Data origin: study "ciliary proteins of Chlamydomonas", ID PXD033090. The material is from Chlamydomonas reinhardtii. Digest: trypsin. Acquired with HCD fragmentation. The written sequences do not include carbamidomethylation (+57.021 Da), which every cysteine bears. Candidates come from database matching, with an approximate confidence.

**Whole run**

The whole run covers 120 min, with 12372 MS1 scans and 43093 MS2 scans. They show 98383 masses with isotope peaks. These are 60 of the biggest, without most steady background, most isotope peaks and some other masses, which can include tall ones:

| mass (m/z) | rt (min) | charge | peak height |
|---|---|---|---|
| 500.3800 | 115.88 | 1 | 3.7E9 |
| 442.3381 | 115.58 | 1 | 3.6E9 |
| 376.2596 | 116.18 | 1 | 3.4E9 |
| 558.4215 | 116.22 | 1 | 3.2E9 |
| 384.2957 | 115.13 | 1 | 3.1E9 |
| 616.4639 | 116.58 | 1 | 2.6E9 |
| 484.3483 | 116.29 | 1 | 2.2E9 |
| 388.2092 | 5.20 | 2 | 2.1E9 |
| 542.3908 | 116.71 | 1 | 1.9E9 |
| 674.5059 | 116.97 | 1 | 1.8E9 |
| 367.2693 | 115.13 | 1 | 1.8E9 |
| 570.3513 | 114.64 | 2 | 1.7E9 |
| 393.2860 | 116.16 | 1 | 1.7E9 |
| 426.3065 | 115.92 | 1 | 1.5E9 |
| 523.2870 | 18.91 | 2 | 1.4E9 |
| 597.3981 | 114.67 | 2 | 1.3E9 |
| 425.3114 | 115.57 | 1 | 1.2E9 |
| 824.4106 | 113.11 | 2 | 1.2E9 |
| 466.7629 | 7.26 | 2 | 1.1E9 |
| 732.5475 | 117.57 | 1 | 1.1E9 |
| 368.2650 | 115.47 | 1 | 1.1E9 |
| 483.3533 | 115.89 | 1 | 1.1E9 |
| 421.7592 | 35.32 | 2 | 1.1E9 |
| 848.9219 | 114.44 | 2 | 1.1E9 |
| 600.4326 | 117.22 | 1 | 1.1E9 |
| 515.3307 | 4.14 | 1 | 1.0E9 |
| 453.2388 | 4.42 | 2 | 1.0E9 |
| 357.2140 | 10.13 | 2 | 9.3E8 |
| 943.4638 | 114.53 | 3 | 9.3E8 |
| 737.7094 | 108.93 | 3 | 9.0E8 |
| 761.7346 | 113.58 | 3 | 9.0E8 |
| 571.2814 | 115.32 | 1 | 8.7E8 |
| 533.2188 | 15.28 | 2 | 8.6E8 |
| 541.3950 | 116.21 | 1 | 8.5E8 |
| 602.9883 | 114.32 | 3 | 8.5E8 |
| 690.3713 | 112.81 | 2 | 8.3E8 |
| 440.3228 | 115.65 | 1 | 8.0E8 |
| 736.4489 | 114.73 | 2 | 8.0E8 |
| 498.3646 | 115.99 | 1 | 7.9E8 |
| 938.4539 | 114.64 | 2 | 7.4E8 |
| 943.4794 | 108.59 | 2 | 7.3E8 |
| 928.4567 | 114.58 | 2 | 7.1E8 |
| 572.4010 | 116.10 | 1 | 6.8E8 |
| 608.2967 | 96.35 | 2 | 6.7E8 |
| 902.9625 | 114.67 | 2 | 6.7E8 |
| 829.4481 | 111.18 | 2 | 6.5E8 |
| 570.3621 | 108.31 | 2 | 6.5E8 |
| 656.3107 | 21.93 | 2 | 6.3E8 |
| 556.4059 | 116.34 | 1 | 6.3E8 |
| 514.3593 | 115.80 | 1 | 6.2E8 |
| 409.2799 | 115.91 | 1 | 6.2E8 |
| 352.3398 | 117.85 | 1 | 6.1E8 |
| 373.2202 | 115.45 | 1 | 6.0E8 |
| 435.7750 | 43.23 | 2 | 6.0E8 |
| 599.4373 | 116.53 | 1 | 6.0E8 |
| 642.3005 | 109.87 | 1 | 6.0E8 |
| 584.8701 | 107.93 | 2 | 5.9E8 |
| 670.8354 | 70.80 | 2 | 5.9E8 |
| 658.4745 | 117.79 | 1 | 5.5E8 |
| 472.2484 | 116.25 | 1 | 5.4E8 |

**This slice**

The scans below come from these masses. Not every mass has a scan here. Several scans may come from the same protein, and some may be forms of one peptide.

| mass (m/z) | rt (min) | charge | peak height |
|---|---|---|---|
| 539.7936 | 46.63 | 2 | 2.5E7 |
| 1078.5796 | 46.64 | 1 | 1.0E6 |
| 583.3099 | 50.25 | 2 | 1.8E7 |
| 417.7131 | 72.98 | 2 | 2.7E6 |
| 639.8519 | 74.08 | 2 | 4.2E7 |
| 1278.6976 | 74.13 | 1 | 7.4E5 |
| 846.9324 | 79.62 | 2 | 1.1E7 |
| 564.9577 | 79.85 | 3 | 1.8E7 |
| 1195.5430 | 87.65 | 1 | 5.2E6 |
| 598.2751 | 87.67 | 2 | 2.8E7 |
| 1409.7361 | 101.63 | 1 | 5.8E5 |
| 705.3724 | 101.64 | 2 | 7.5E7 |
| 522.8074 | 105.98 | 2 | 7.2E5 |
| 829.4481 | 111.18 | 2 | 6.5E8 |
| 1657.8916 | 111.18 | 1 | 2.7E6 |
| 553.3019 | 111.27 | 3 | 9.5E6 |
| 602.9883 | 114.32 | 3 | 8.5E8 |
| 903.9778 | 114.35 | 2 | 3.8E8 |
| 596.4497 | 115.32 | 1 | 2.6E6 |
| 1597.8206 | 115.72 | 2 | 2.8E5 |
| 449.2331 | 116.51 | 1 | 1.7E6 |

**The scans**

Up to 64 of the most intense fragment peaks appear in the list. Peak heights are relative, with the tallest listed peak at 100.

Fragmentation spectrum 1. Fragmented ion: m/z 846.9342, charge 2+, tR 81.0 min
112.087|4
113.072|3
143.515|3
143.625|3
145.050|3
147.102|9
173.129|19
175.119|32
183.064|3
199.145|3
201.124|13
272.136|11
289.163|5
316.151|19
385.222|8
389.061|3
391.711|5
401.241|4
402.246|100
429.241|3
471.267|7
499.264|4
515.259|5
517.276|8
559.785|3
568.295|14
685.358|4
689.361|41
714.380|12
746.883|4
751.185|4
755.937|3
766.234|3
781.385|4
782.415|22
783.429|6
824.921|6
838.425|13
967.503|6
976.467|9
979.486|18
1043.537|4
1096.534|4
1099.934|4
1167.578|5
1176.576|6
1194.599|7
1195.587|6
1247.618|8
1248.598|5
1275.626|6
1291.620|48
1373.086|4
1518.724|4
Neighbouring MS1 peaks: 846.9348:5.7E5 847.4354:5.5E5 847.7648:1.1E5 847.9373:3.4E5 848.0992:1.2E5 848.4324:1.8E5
Best candidate: SLDIERPTYTN[Deamidated]LNR
How sure: 99%
Assigned peaks:
  402.246 y3+
  1291.620 b11+
  689.361 y11++
  175.119 y1+
  316.151 b3+
  173.129 a2+
  979.486 y8+
  568.295 y9++
  838.425 parent-NH3++
  201.124 b2+
  714.380 b6+
  272.136 y2-NH3+
  517.276 y4+
  385.222 y3-NH3+
  289.163 y2+
  781.385 y6+
  112.087 imm(R-NH3)
  499.264 y4-H2O+
  559.785 y9-NH3++

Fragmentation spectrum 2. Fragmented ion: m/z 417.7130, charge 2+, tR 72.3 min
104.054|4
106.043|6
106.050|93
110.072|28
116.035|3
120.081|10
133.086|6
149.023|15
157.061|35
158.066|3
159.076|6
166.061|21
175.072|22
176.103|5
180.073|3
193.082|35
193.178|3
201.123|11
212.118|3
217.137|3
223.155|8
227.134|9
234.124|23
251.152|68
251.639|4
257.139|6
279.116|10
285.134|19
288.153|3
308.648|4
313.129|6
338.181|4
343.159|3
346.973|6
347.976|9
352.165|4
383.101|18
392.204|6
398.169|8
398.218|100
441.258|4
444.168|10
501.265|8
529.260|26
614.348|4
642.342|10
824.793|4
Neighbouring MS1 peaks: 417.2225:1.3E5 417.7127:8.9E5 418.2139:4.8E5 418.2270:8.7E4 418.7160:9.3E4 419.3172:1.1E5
Best candidate: IHFMLSS
How sure: 95%
Assigned peaks:
  398.218 b3+
  106.050 y1+
  251.152 b2+
  193.082 y2+
  110.072 imm(H)
  529.260 b4+
  175.072 y2-H2O+
  285.134 int(HF)
  201.123 int(LS)
  279.116 int(FM)
  120.081 imm(F)
  642.342 b5+
  223.155 a2+
  501.265 a4+
  257.139 int(HF-CO)
  392.204 int(FML)
  614.348 a5+
  352.165 y6-H2O++
  104.054 imm(M)
  288.153 y3-H2O+

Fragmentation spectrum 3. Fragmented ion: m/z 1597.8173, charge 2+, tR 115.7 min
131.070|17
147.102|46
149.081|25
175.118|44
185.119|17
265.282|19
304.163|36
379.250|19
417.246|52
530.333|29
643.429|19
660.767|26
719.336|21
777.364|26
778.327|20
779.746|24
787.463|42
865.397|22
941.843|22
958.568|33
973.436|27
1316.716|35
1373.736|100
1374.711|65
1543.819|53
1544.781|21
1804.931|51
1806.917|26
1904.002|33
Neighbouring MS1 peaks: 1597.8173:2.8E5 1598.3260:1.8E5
Best candidate: LADNCTGLQGFLVFNAVGGGTGSGLGSLLLER as its M+1 isotope
How sure: 60%
Close rivals: LADN[Deamidated]CTGLQGFLVFNAVGGGTGSGLGSLLLER - 20%; something unlisted - 20%
The extra dalton could be deamidation or an isotope peak.
Assigned peaks (first sequence):
  1373.736 y15+
  1543.819 y17+
  417.246 y3+
  1804.931 y19+
  175.118 y1+
  787.463 y7+
  304.163 y2+
  1316.716 y14+
  1904.002 y20+
  530.333 y4+
  973.436 b9+

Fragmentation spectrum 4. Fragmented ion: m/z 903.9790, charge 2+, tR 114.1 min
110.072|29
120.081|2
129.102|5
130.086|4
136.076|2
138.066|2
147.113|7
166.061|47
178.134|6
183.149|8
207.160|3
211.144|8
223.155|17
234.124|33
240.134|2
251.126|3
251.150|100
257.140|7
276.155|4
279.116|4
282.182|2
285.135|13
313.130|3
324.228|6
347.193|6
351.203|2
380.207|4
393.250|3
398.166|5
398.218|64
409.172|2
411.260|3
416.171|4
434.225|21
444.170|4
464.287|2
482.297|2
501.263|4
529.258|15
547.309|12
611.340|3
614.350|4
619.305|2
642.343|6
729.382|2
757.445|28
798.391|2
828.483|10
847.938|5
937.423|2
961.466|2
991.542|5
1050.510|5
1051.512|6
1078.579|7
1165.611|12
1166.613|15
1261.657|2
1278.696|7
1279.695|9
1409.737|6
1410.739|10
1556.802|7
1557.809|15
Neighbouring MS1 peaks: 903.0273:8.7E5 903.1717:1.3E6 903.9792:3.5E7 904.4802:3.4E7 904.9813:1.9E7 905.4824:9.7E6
Compared with scan 2, the neutral mass is about 972.53 Da heavier. Recurring here: that scan's b2+, b3+, b4+ and b5+. Moved by the same mass: that scan's y1+ to 1078.579 (y10+ here), y2+ to 1165.611 (y11+ here).
Best candidate: IHFMLSSYAPIISAEK
How sure: 99%
Assigned peaks:
  251.150 b2+
  398.218 b3+
  110.072 imm(H)
  757.445 y7+
  434.225 y4+
  223.155 a2+
  529.258 b4+
  1166.613 y11+ iso1
  285.135 int(HF)
  1165.611 y11+
  547.309 y5+
  828.483 y8+
  1410.739 y13+ iso1
  1279.695 y12+ iso1
  183.149 int(PI-CO)
  211.144 int(PI)
  147.113 y1+
  1078.579 y10+
  257.140 int(HF-CO)
  1556.802 y14+
  1278.696 y12+
  1409.737 y13+
  642.343 b5+
  347.193 y3+
  324.228 int(PII)
  1051.512 b9+ iso1
  129.102 y1-H2O+
  1050.510 b9+
  991.542 y9+
  276.155 y2+
  130.086 y1-NH3+
  279.116 int(FM)
  501.263 a4+
  614.350 a5+
  380.207 b3-H2O+
  611.340 int(PIISAE)
  411.260 int(PIIS)
  409.172 int(SSYA)
  1261.657 y12-NH3+
  482.297 int(PIISA)
  136.076 imm(Y)
  282.182 int(API)
  798.391 b7-H2O+
  120.081 imm(F)
  961.466 b8-H2O+
  729.382 b6+

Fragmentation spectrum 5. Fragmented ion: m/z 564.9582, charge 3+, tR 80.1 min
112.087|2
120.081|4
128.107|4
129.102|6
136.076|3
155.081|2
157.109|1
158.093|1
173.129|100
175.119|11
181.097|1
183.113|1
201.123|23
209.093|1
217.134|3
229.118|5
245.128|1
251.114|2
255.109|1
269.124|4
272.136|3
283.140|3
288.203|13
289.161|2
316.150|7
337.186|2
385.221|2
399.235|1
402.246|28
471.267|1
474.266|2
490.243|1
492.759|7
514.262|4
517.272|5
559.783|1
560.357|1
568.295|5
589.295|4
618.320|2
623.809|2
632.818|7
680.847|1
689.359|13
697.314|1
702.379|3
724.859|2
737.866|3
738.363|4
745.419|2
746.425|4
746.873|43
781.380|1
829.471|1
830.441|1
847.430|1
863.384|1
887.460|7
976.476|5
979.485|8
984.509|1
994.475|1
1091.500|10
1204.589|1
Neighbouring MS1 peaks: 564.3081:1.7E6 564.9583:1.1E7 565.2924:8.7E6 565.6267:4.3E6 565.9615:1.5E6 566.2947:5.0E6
The same neutral mass as scan 1, at another charge. The peaks in common include scan 1's y1+, y2+, y3+, y4+, y6+, y8+, y9++ and y11++.
Best candidate: SLDIERPTYTN[Deamidated]LNR
How sure: 99%
Assigned peaks:
  173.129 a2+
  746.873 y12++
  402.246 y3+
  201.123 b2+
  689.359 y11++
  175.119 y1+
  979.485 y8+
  632.818 y10++
  316.150 b3+
  517.272 y4+
  568.295 y9++
  229.118 int(LD)
  514.262 int(DIER)
  738.363 y12-NH3++
  136.076 imm(Y)
  272.136 y2-NH3+
  737.866 y12-H2O++
  112.087 imm(R-NH3)
  385.221 y3-NH3+
  618.320 y5+
  289.161 y2+
  623.809 y10-H2O++
  158.093 y1-NH3+
  781.380 y6+
  183.113 b2-H2O+
  399.235 int(IER)
  680.847 y11-NH3++
  559.783 y9-NH3++
  490.243 y8++
  157.109 y1-H2O+

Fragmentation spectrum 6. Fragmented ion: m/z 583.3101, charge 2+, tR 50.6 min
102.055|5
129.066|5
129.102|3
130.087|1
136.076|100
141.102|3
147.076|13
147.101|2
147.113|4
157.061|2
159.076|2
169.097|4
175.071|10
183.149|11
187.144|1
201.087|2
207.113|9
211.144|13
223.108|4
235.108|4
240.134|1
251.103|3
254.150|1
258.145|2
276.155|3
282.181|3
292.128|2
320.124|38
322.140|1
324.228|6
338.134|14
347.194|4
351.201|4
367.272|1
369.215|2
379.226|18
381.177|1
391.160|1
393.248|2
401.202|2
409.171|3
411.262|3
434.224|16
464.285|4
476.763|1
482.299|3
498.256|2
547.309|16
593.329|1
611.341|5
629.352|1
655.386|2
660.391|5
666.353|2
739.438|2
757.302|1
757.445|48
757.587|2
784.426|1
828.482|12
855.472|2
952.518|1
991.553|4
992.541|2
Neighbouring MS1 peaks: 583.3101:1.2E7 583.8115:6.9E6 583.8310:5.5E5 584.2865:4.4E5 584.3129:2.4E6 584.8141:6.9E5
Compared with scan 4, the neutral mass is about 641.34 Da lighter. Shared peaks include that scan's y1+, y2+, y3+, y4+, y5+, y7+, y8+ and y9+. Shifted by that mass: scan 4's b9+ to 409.171 (b4+ here).
Best candidate: SSYAPIISAEK
How sure: 99%
Assigned peaks:
  136.076 imm(Y)
  757.445 y7+
  320.124 b3-H2O+
  379.226 y7++
  547.309 y5+
  434.224 y4+
  338.134 b3+
  211.144 int(PI)
  147.076 a2+
  828.482 y8+
  183.149 int(PI-CO)
  175.071 b2+
  207.113 int(YA-CO)
  324.228 int(PII)
  102.055 imm(E)
  660.391 y6+
  611.341 int(PIISAE)
  347.194 y3+
  235.108 int(YA)
  991.553 y9+
  147.113 y1+
  169.097 int(AP)
  223.108 int(SY-CO)
  411.262 int(PIIS)
  251.103 int(SY)
  129.102 y1-H2O+
  482.299 int(PIISA)
  276.155 y2+
  141.102 int(AP-CO)
  409.171 b4+
  282.181 int(API)
  258.145 y2-H2O+
  401.202 int(ISAE)
  157.061 b2-H2O+
  159.076 int(SA)
  201.087 int(AE)
  739.438 y7-H2O+
  381.177 a4+
  322.140 int(SYA)
  130.087 y1-NH3+
  391.160 b4-H2O+

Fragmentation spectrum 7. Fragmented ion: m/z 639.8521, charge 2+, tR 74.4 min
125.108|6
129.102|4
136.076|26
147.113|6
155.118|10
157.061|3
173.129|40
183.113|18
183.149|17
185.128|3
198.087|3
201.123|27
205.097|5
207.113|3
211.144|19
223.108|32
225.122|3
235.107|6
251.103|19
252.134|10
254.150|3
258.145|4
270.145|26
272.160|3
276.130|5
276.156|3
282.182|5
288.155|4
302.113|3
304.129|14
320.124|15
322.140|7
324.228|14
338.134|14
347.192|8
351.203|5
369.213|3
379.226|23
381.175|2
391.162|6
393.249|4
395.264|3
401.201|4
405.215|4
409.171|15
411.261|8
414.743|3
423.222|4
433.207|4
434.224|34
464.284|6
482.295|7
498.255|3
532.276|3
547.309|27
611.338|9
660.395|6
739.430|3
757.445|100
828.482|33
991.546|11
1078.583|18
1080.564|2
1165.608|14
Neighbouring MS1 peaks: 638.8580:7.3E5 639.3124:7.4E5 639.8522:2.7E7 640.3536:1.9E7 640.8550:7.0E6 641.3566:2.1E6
Against scan 6, the neutral mass is about 113.08 Da heavier. The peaks in common include that scan's y3+, y4+, y5+, y6+, y7+, y7++, y8+ and y9+. Moved by the same mass: that scan's b2+ to 288.155 (b3+ here).
Best candidate: LSSYAPIISAEK
How sure: 99%
Assigned peaks:
  757.445 y7+
  173.129 a2+
  434.224 y4+
  828.482 y8+
  223.108 int(SY-CO)
  201.123 b2+
  547.309 y5+
  270.145 b3-H2O+
  136.076 imm(Y)
  379.226 y7++
  211.144 int(PI)
  251.103 int(SY)
  183.113 b2-H2O+
  1078.583 y10+
  183.149 int(PI-CO)
  320.124 int(SSY-H2O)
  409.171 int(SSYA)
  304.129 int(SYA-H2O)
  1165.608 y11+
  324.228 int(PII)
  338.134 int(SSY)
  991.546 y9+
  611.338 int(PIISAE)
  347.192 y3+
  411.261 int(PIIS)
  482.295 int(PIISA)
  322.140 int(SYA)
  147.113 y1+
  235.107 int(YA)
  660.395 y6+
  282.182 int(API)
  288.155 b3+
  258.145 y2-H2O+
  129.102 y1-H2O+
  433.207 b4-H2O+
  401.201 int(ISAE)
  395.264 int(APII)
  739.430 y7-H2O+
  414.743 y8++
  272.160 int(ISA)
  207.113 int(YA-CO)
  276.156 y2+
  254.150 int(ISA-H2O)

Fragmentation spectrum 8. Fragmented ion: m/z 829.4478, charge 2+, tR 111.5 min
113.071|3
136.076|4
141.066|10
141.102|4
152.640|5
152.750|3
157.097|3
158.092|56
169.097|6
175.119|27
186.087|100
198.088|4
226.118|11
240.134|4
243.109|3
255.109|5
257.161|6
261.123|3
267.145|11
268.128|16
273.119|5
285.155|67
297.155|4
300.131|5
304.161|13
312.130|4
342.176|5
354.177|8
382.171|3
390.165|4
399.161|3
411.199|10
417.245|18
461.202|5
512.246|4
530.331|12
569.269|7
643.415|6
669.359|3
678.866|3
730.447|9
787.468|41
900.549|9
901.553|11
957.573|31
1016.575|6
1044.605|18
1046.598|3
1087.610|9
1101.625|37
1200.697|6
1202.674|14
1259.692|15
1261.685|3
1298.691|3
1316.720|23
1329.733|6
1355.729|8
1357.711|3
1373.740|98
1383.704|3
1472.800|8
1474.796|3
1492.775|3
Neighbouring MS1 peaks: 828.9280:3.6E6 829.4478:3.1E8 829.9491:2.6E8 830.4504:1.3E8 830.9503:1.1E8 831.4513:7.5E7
Best candidate: NAVGGGTGSGLGSLLLER
How sure: 99%
Assigned peaks:
  186.087 b2+
  1373.740 y15+
  285.155 b3+
  158.092 a2+
  787.468 y7+
  1101.625 y11+
  957.573 y9+
  175.119 y1+
  1316.720 y14+
  417.245 y3+
  1044.605 y10+
  268.128 b3-NH3+
  1259.692 y13+
  1202.674 y12+
  304.161 y2+
  530.331 y4+
  267.145 b3-H2O+
  901.553 y8+ iso1
  900.549 y8+
  730.447 y6+
  1355.729 y15-H2O+
  1472.800 y16+
  643.415 y5+
  257.161 a3+
  342.176 b4+
  273.119 int(GGGT)
  678.866 y15-NH3++
  157.097 int(VG)
  382.171 b5-NH3+

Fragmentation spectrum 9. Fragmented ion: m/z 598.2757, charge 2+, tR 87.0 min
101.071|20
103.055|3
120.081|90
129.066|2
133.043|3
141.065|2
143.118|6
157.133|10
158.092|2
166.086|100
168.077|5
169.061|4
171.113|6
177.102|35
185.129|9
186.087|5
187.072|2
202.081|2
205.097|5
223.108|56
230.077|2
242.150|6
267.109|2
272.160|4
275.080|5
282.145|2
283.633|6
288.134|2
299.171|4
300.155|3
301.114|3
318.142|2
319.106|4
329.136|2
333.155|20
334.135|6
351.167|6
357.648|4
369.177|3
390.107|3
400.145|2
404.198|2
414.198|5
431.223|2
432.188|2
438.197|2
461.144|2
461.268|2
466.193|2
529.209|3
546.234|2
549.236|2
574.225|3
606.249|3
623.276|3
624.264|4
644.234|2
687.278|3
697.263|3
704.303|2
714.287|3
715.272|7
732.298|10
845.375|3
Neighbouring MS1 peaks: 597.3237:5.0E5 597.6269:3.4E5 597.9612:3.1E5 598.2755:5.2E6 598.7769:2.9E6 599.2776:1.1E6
Best candidate: LADNCTGLQGF
How sure: 99%
Assigned peaks:
  166.086 y1+
  120.081 imm(F)
  223.108 y2+
  101.071 imm(Q)
  333.155 y3-H2O+
  157.133 a2+
  732.298 b7+
  185.129 b2+
  715.272 b7-NH3+
  143.118 int(GL-CO)
  171.113 int(GL)
  242.150 int(LQ)
  351.167 y3+
  414.198 b4+
  186.087 int(QG)
  205.097 y2-H2O+
  275.080 int(NC)
  299.171 int(GLQ)
  272.160 a3+
  319.106 int(CTG)
  574.225 b5+
  845.375 b8+
  300.155 b3+
  301.114 int(ADN)
  390.107 int(DNC)
  133.043 imm(C(cam))
  714.287 b7-H2O+
  230.077 int(DN)
  546.234 a5+
  282.145 b3-H2O+
  187.072 int(AD)
  432.188 int(CTGL)
  158.092 int(QG-CO)
  461.144 int(ADNC)
  202.081 int(DN-CO)
  704.303 a7+

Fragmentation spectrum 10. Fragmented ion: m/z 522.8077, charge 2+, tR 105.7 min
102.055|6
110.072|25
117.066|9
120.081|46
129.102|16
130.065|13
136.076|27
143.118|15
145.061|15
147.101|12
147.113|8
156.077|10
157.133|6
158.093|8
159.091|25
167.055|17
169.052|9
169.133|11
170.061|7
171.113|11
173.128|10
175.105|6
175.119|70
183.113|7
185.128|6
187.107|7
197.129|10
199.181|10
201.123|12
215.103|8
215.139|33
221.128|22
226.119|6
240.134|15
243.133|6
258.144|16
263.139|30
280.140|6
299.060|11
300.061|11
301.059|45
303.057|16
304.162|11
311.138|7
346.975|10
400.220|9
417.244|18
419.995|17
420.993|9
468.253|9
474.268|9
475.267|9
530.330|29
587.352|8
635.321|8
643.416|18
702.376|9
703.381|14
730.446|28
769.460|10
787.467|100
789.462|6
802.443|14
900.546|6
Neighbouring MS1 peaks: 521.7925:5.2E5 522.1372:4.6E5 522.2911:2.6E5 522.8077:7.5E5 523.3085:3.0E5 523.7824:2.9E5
Against scan 8, the neutral mass is about 613.28 Da lighter. Shared peaks include scan 8's y1+, y2+, y3+, y4+, y5+, y6+, y7+ and y8+.
Best candidate: SGLGSLLLER
How sure: 99%
Assigned peaks:
  787.467 y7+
  175.119 y1+
  530.330 y4+
  730.446 y6+
  417.244 y3+
  643.416 y5+
  258.144 b3+
  240.134 b3-H2O+
  145.061 b2+
  304.162 y2+
  769.460 y7-H2O+
  117.066 a2+
  400.220 y3-NH3+
  158.093 y1-NH3+
  900.546 y8+
  102.055 imm(E)

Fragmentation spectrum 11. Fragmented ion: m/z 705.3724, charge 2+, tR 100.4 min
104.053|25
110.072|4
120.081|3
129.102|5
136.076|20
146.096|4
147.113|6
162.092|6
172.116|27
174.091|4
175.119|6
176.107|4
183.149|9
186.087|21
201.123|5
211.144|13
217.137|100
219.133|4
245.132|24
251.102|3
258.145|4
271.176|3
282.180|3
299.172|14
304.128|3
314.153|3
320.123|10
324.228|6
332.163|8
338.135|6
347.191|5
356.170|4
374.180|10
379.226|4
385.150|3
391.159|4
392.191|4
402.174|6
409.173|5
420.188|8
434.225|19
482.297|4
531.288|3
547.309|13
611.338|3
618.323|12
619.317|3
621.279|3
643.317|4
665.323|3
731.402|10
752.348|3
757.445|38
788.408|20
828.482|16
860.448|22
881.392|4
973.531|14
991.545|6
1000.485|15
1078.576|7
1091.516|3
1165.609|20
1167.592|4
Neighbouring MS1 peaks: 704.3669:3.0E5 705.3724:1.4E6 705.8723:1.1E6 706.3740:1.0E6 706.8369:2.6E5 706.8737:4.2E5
Relative to scan 7, this peptide measures about 131.04 Da heavier. Recurring here: scan 7's y4+, y5+, y7+, y7++, y8+, y9+, y10+ and y11+. Moved by the same mass: that scan's b2+ to 332.163 (b3+ here).
Best candidate: MLSSYAPIISAEK
How sure: 99%
Assigned peaks:
  217.137 a2+
  757.445 y7+
  104.053 imm(M)
  245.132 b2+
  136.076 imm(Y)
  1165.609 y11+
  434.225 y4+
  828.482 y8+
  973.531 y9-H2O+
  211.144 int(PI)
  547.309 y5+
  320.123 int(SSY-H2O)
  183.149 int(PI-CO)
  332.163 b3+
  1078.576 y10+
  991.545 y9+
  324.228 int(PII)
  147.113 y1+
  338.135 int(SSY)
  409.173 int(SSYA)
  129.102 y1-H2O+
  201.123 int(LS)
  347.191 y3+
  482.297 int(PIISA)
  379.226 y7++
  258.145 y2-H2O+
  282.180 int(API)
  611.338 int(PIISAE)
  251.102 int(SY)
  314.153 b3-H2O+

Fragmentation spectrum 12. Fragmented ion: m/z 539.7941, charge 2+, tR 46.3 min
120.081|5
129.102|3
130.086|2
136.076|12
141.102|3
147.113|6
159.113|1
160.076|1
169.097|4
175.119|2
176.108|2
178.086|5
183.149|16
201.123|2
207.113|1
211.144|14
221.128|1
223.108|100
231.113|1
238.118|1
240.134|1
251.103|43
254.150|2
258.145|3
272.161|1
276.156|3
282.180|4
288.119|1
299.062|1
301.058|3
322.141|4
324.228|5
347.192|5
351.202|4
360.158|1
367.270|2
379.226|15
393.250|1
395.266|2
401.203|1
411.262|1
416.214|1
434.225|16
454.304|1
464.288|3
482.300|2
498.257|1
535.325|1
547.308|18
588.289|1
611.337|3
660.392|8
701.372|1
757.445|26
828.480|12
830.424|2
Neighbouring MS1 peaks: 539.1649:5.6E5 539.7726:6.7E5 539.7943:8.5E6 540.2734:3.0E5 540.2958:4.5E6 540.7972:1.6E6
Against scan 6, the neutral mass is about 87.03 Da lighter. Recurring here: that scan's y2+, y3+, y4+, y5+, y6+, y7+, y7++ and y8+. Shifted by that mass: scan 6's b3+ to 251.103 (b2+ here), b4+ to 322.141 (b3+ here).
Best candidate: SYAPIISAEK
How sure: 99%
Assigned peaks:
  223.108 a2+
  251.103 b2+
  757.445 y7+
  547.308 y5+
  434.225 y4+
  183.149 int(PI-CO)
  379.226 y7++
  211.144 int(PI)
  828.480 y8+
  136.076 imm(Y)
  660.392 y6+
  147.113 y1+
  347.192 y3+
  324.228 int(PII)
  169.097 int(AP)
  322.141 b3+
  282.180 int(API)
  276.156 y2+
  129.102 y1-H2O+
  141.102 int(AP-CO)
  611.337 int(PIISAE)
  258.145 y2-H2O+
  482.300 int(PIISA)
  395.266 int(APII)
  130.086 y1-NH3+
  254.150 int(ISA-H2O)
  201.123 int(IS)
  411.262 int(PIIS)
  288.119 int(SAE)
  416.214 y4-H2O+
  272.161 int(ISA)
  401.203 int(ISAE)

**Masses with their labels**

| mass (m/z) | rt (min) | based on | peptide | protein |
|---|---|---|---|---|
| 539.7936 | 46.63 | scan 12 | SYAPIISAEK | TUBA1 (or a close relative) |
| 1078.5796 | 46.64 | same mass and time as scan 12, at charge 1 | SYAPIISAEK | TUBA1 (or a close relative) |
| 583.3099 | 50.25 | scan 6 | SSYAPIISAEK | TUBA1 (or a close relative) |
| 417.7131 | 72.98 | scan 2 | IHFMLSS | TUBA1 (or a close relative) |
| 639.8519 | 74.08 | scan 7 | LSSYAPIISAEK | TUBA1 (or a close relative) |
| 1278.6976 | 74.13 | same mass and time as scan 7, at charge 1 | LSSYAPIISAEK | TUBA1 (or a close relative) |
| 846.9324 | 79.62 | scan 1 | SLDIERPTYTN[Deamidated]LNR | TUBA1 (or a close relative) |
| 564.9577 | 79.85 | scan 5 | SLDIERPTYTN[Deamidated]LNR | TUBA1 (or a close relative) |
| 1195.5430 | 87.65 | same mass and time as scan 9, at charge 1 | LADNCTGLQGF | TUBA1 (or a close relative) |
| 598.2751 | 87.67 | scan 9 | LADNCTGLQGF | TUBA1 (or a close relative) |
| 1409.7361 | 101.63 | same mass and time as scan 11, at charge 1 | MLSSYAPIISAEK | TUBA1 (or a close relative) |
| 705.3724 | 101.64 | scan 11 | MLSSYAPIISAEK | TUBA1 (or a close relative) |
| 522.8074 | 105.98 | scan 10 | SGLGSLLLER | TUBA1 (or a close relative) |
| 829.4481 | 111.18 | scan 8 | NAVGGGTGSGLGSLLLER | TUBA1 (or a close relative) |
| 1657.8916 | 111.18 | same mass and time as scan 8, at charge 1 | NAVGGGTGSGLGSLLLER | TUBA1 (or a close relative) |
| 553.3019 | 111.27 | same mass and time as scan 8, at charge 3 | NAVGGGTGSGLGSLLLER | TUBA1 (or a close relative) |
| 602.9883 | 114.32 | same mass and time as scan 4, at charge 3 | IHFMLSSYAPIISAEK | TUBA1 (or a close relative) |
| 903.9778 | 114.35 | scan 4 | IHFMLSSYAPIISAEK | TUBA1 (or a close relative) |
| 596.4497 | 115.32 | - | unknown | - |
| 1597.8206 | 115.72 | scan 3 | LADNCTGLQGFLVFNAVGGGTGSGLGSLLLER as its M+1 isotope (uncertain) | TUBA1 (or a close relative), if the peptide is right |
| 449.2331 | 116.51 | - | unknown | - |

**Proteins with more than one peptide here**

- Scans 1, 2, 4, 5, 6, 7, 8, 9, 10, 11 and 12: 10 peptides of Tubulin alpha-1 chain (TUBA1, P09204). These scans cover residues 125-135, 139-156, 216-229 and 265-280 of its 451 residues. Each could also come from a close relative. Scan 3 may belong here too.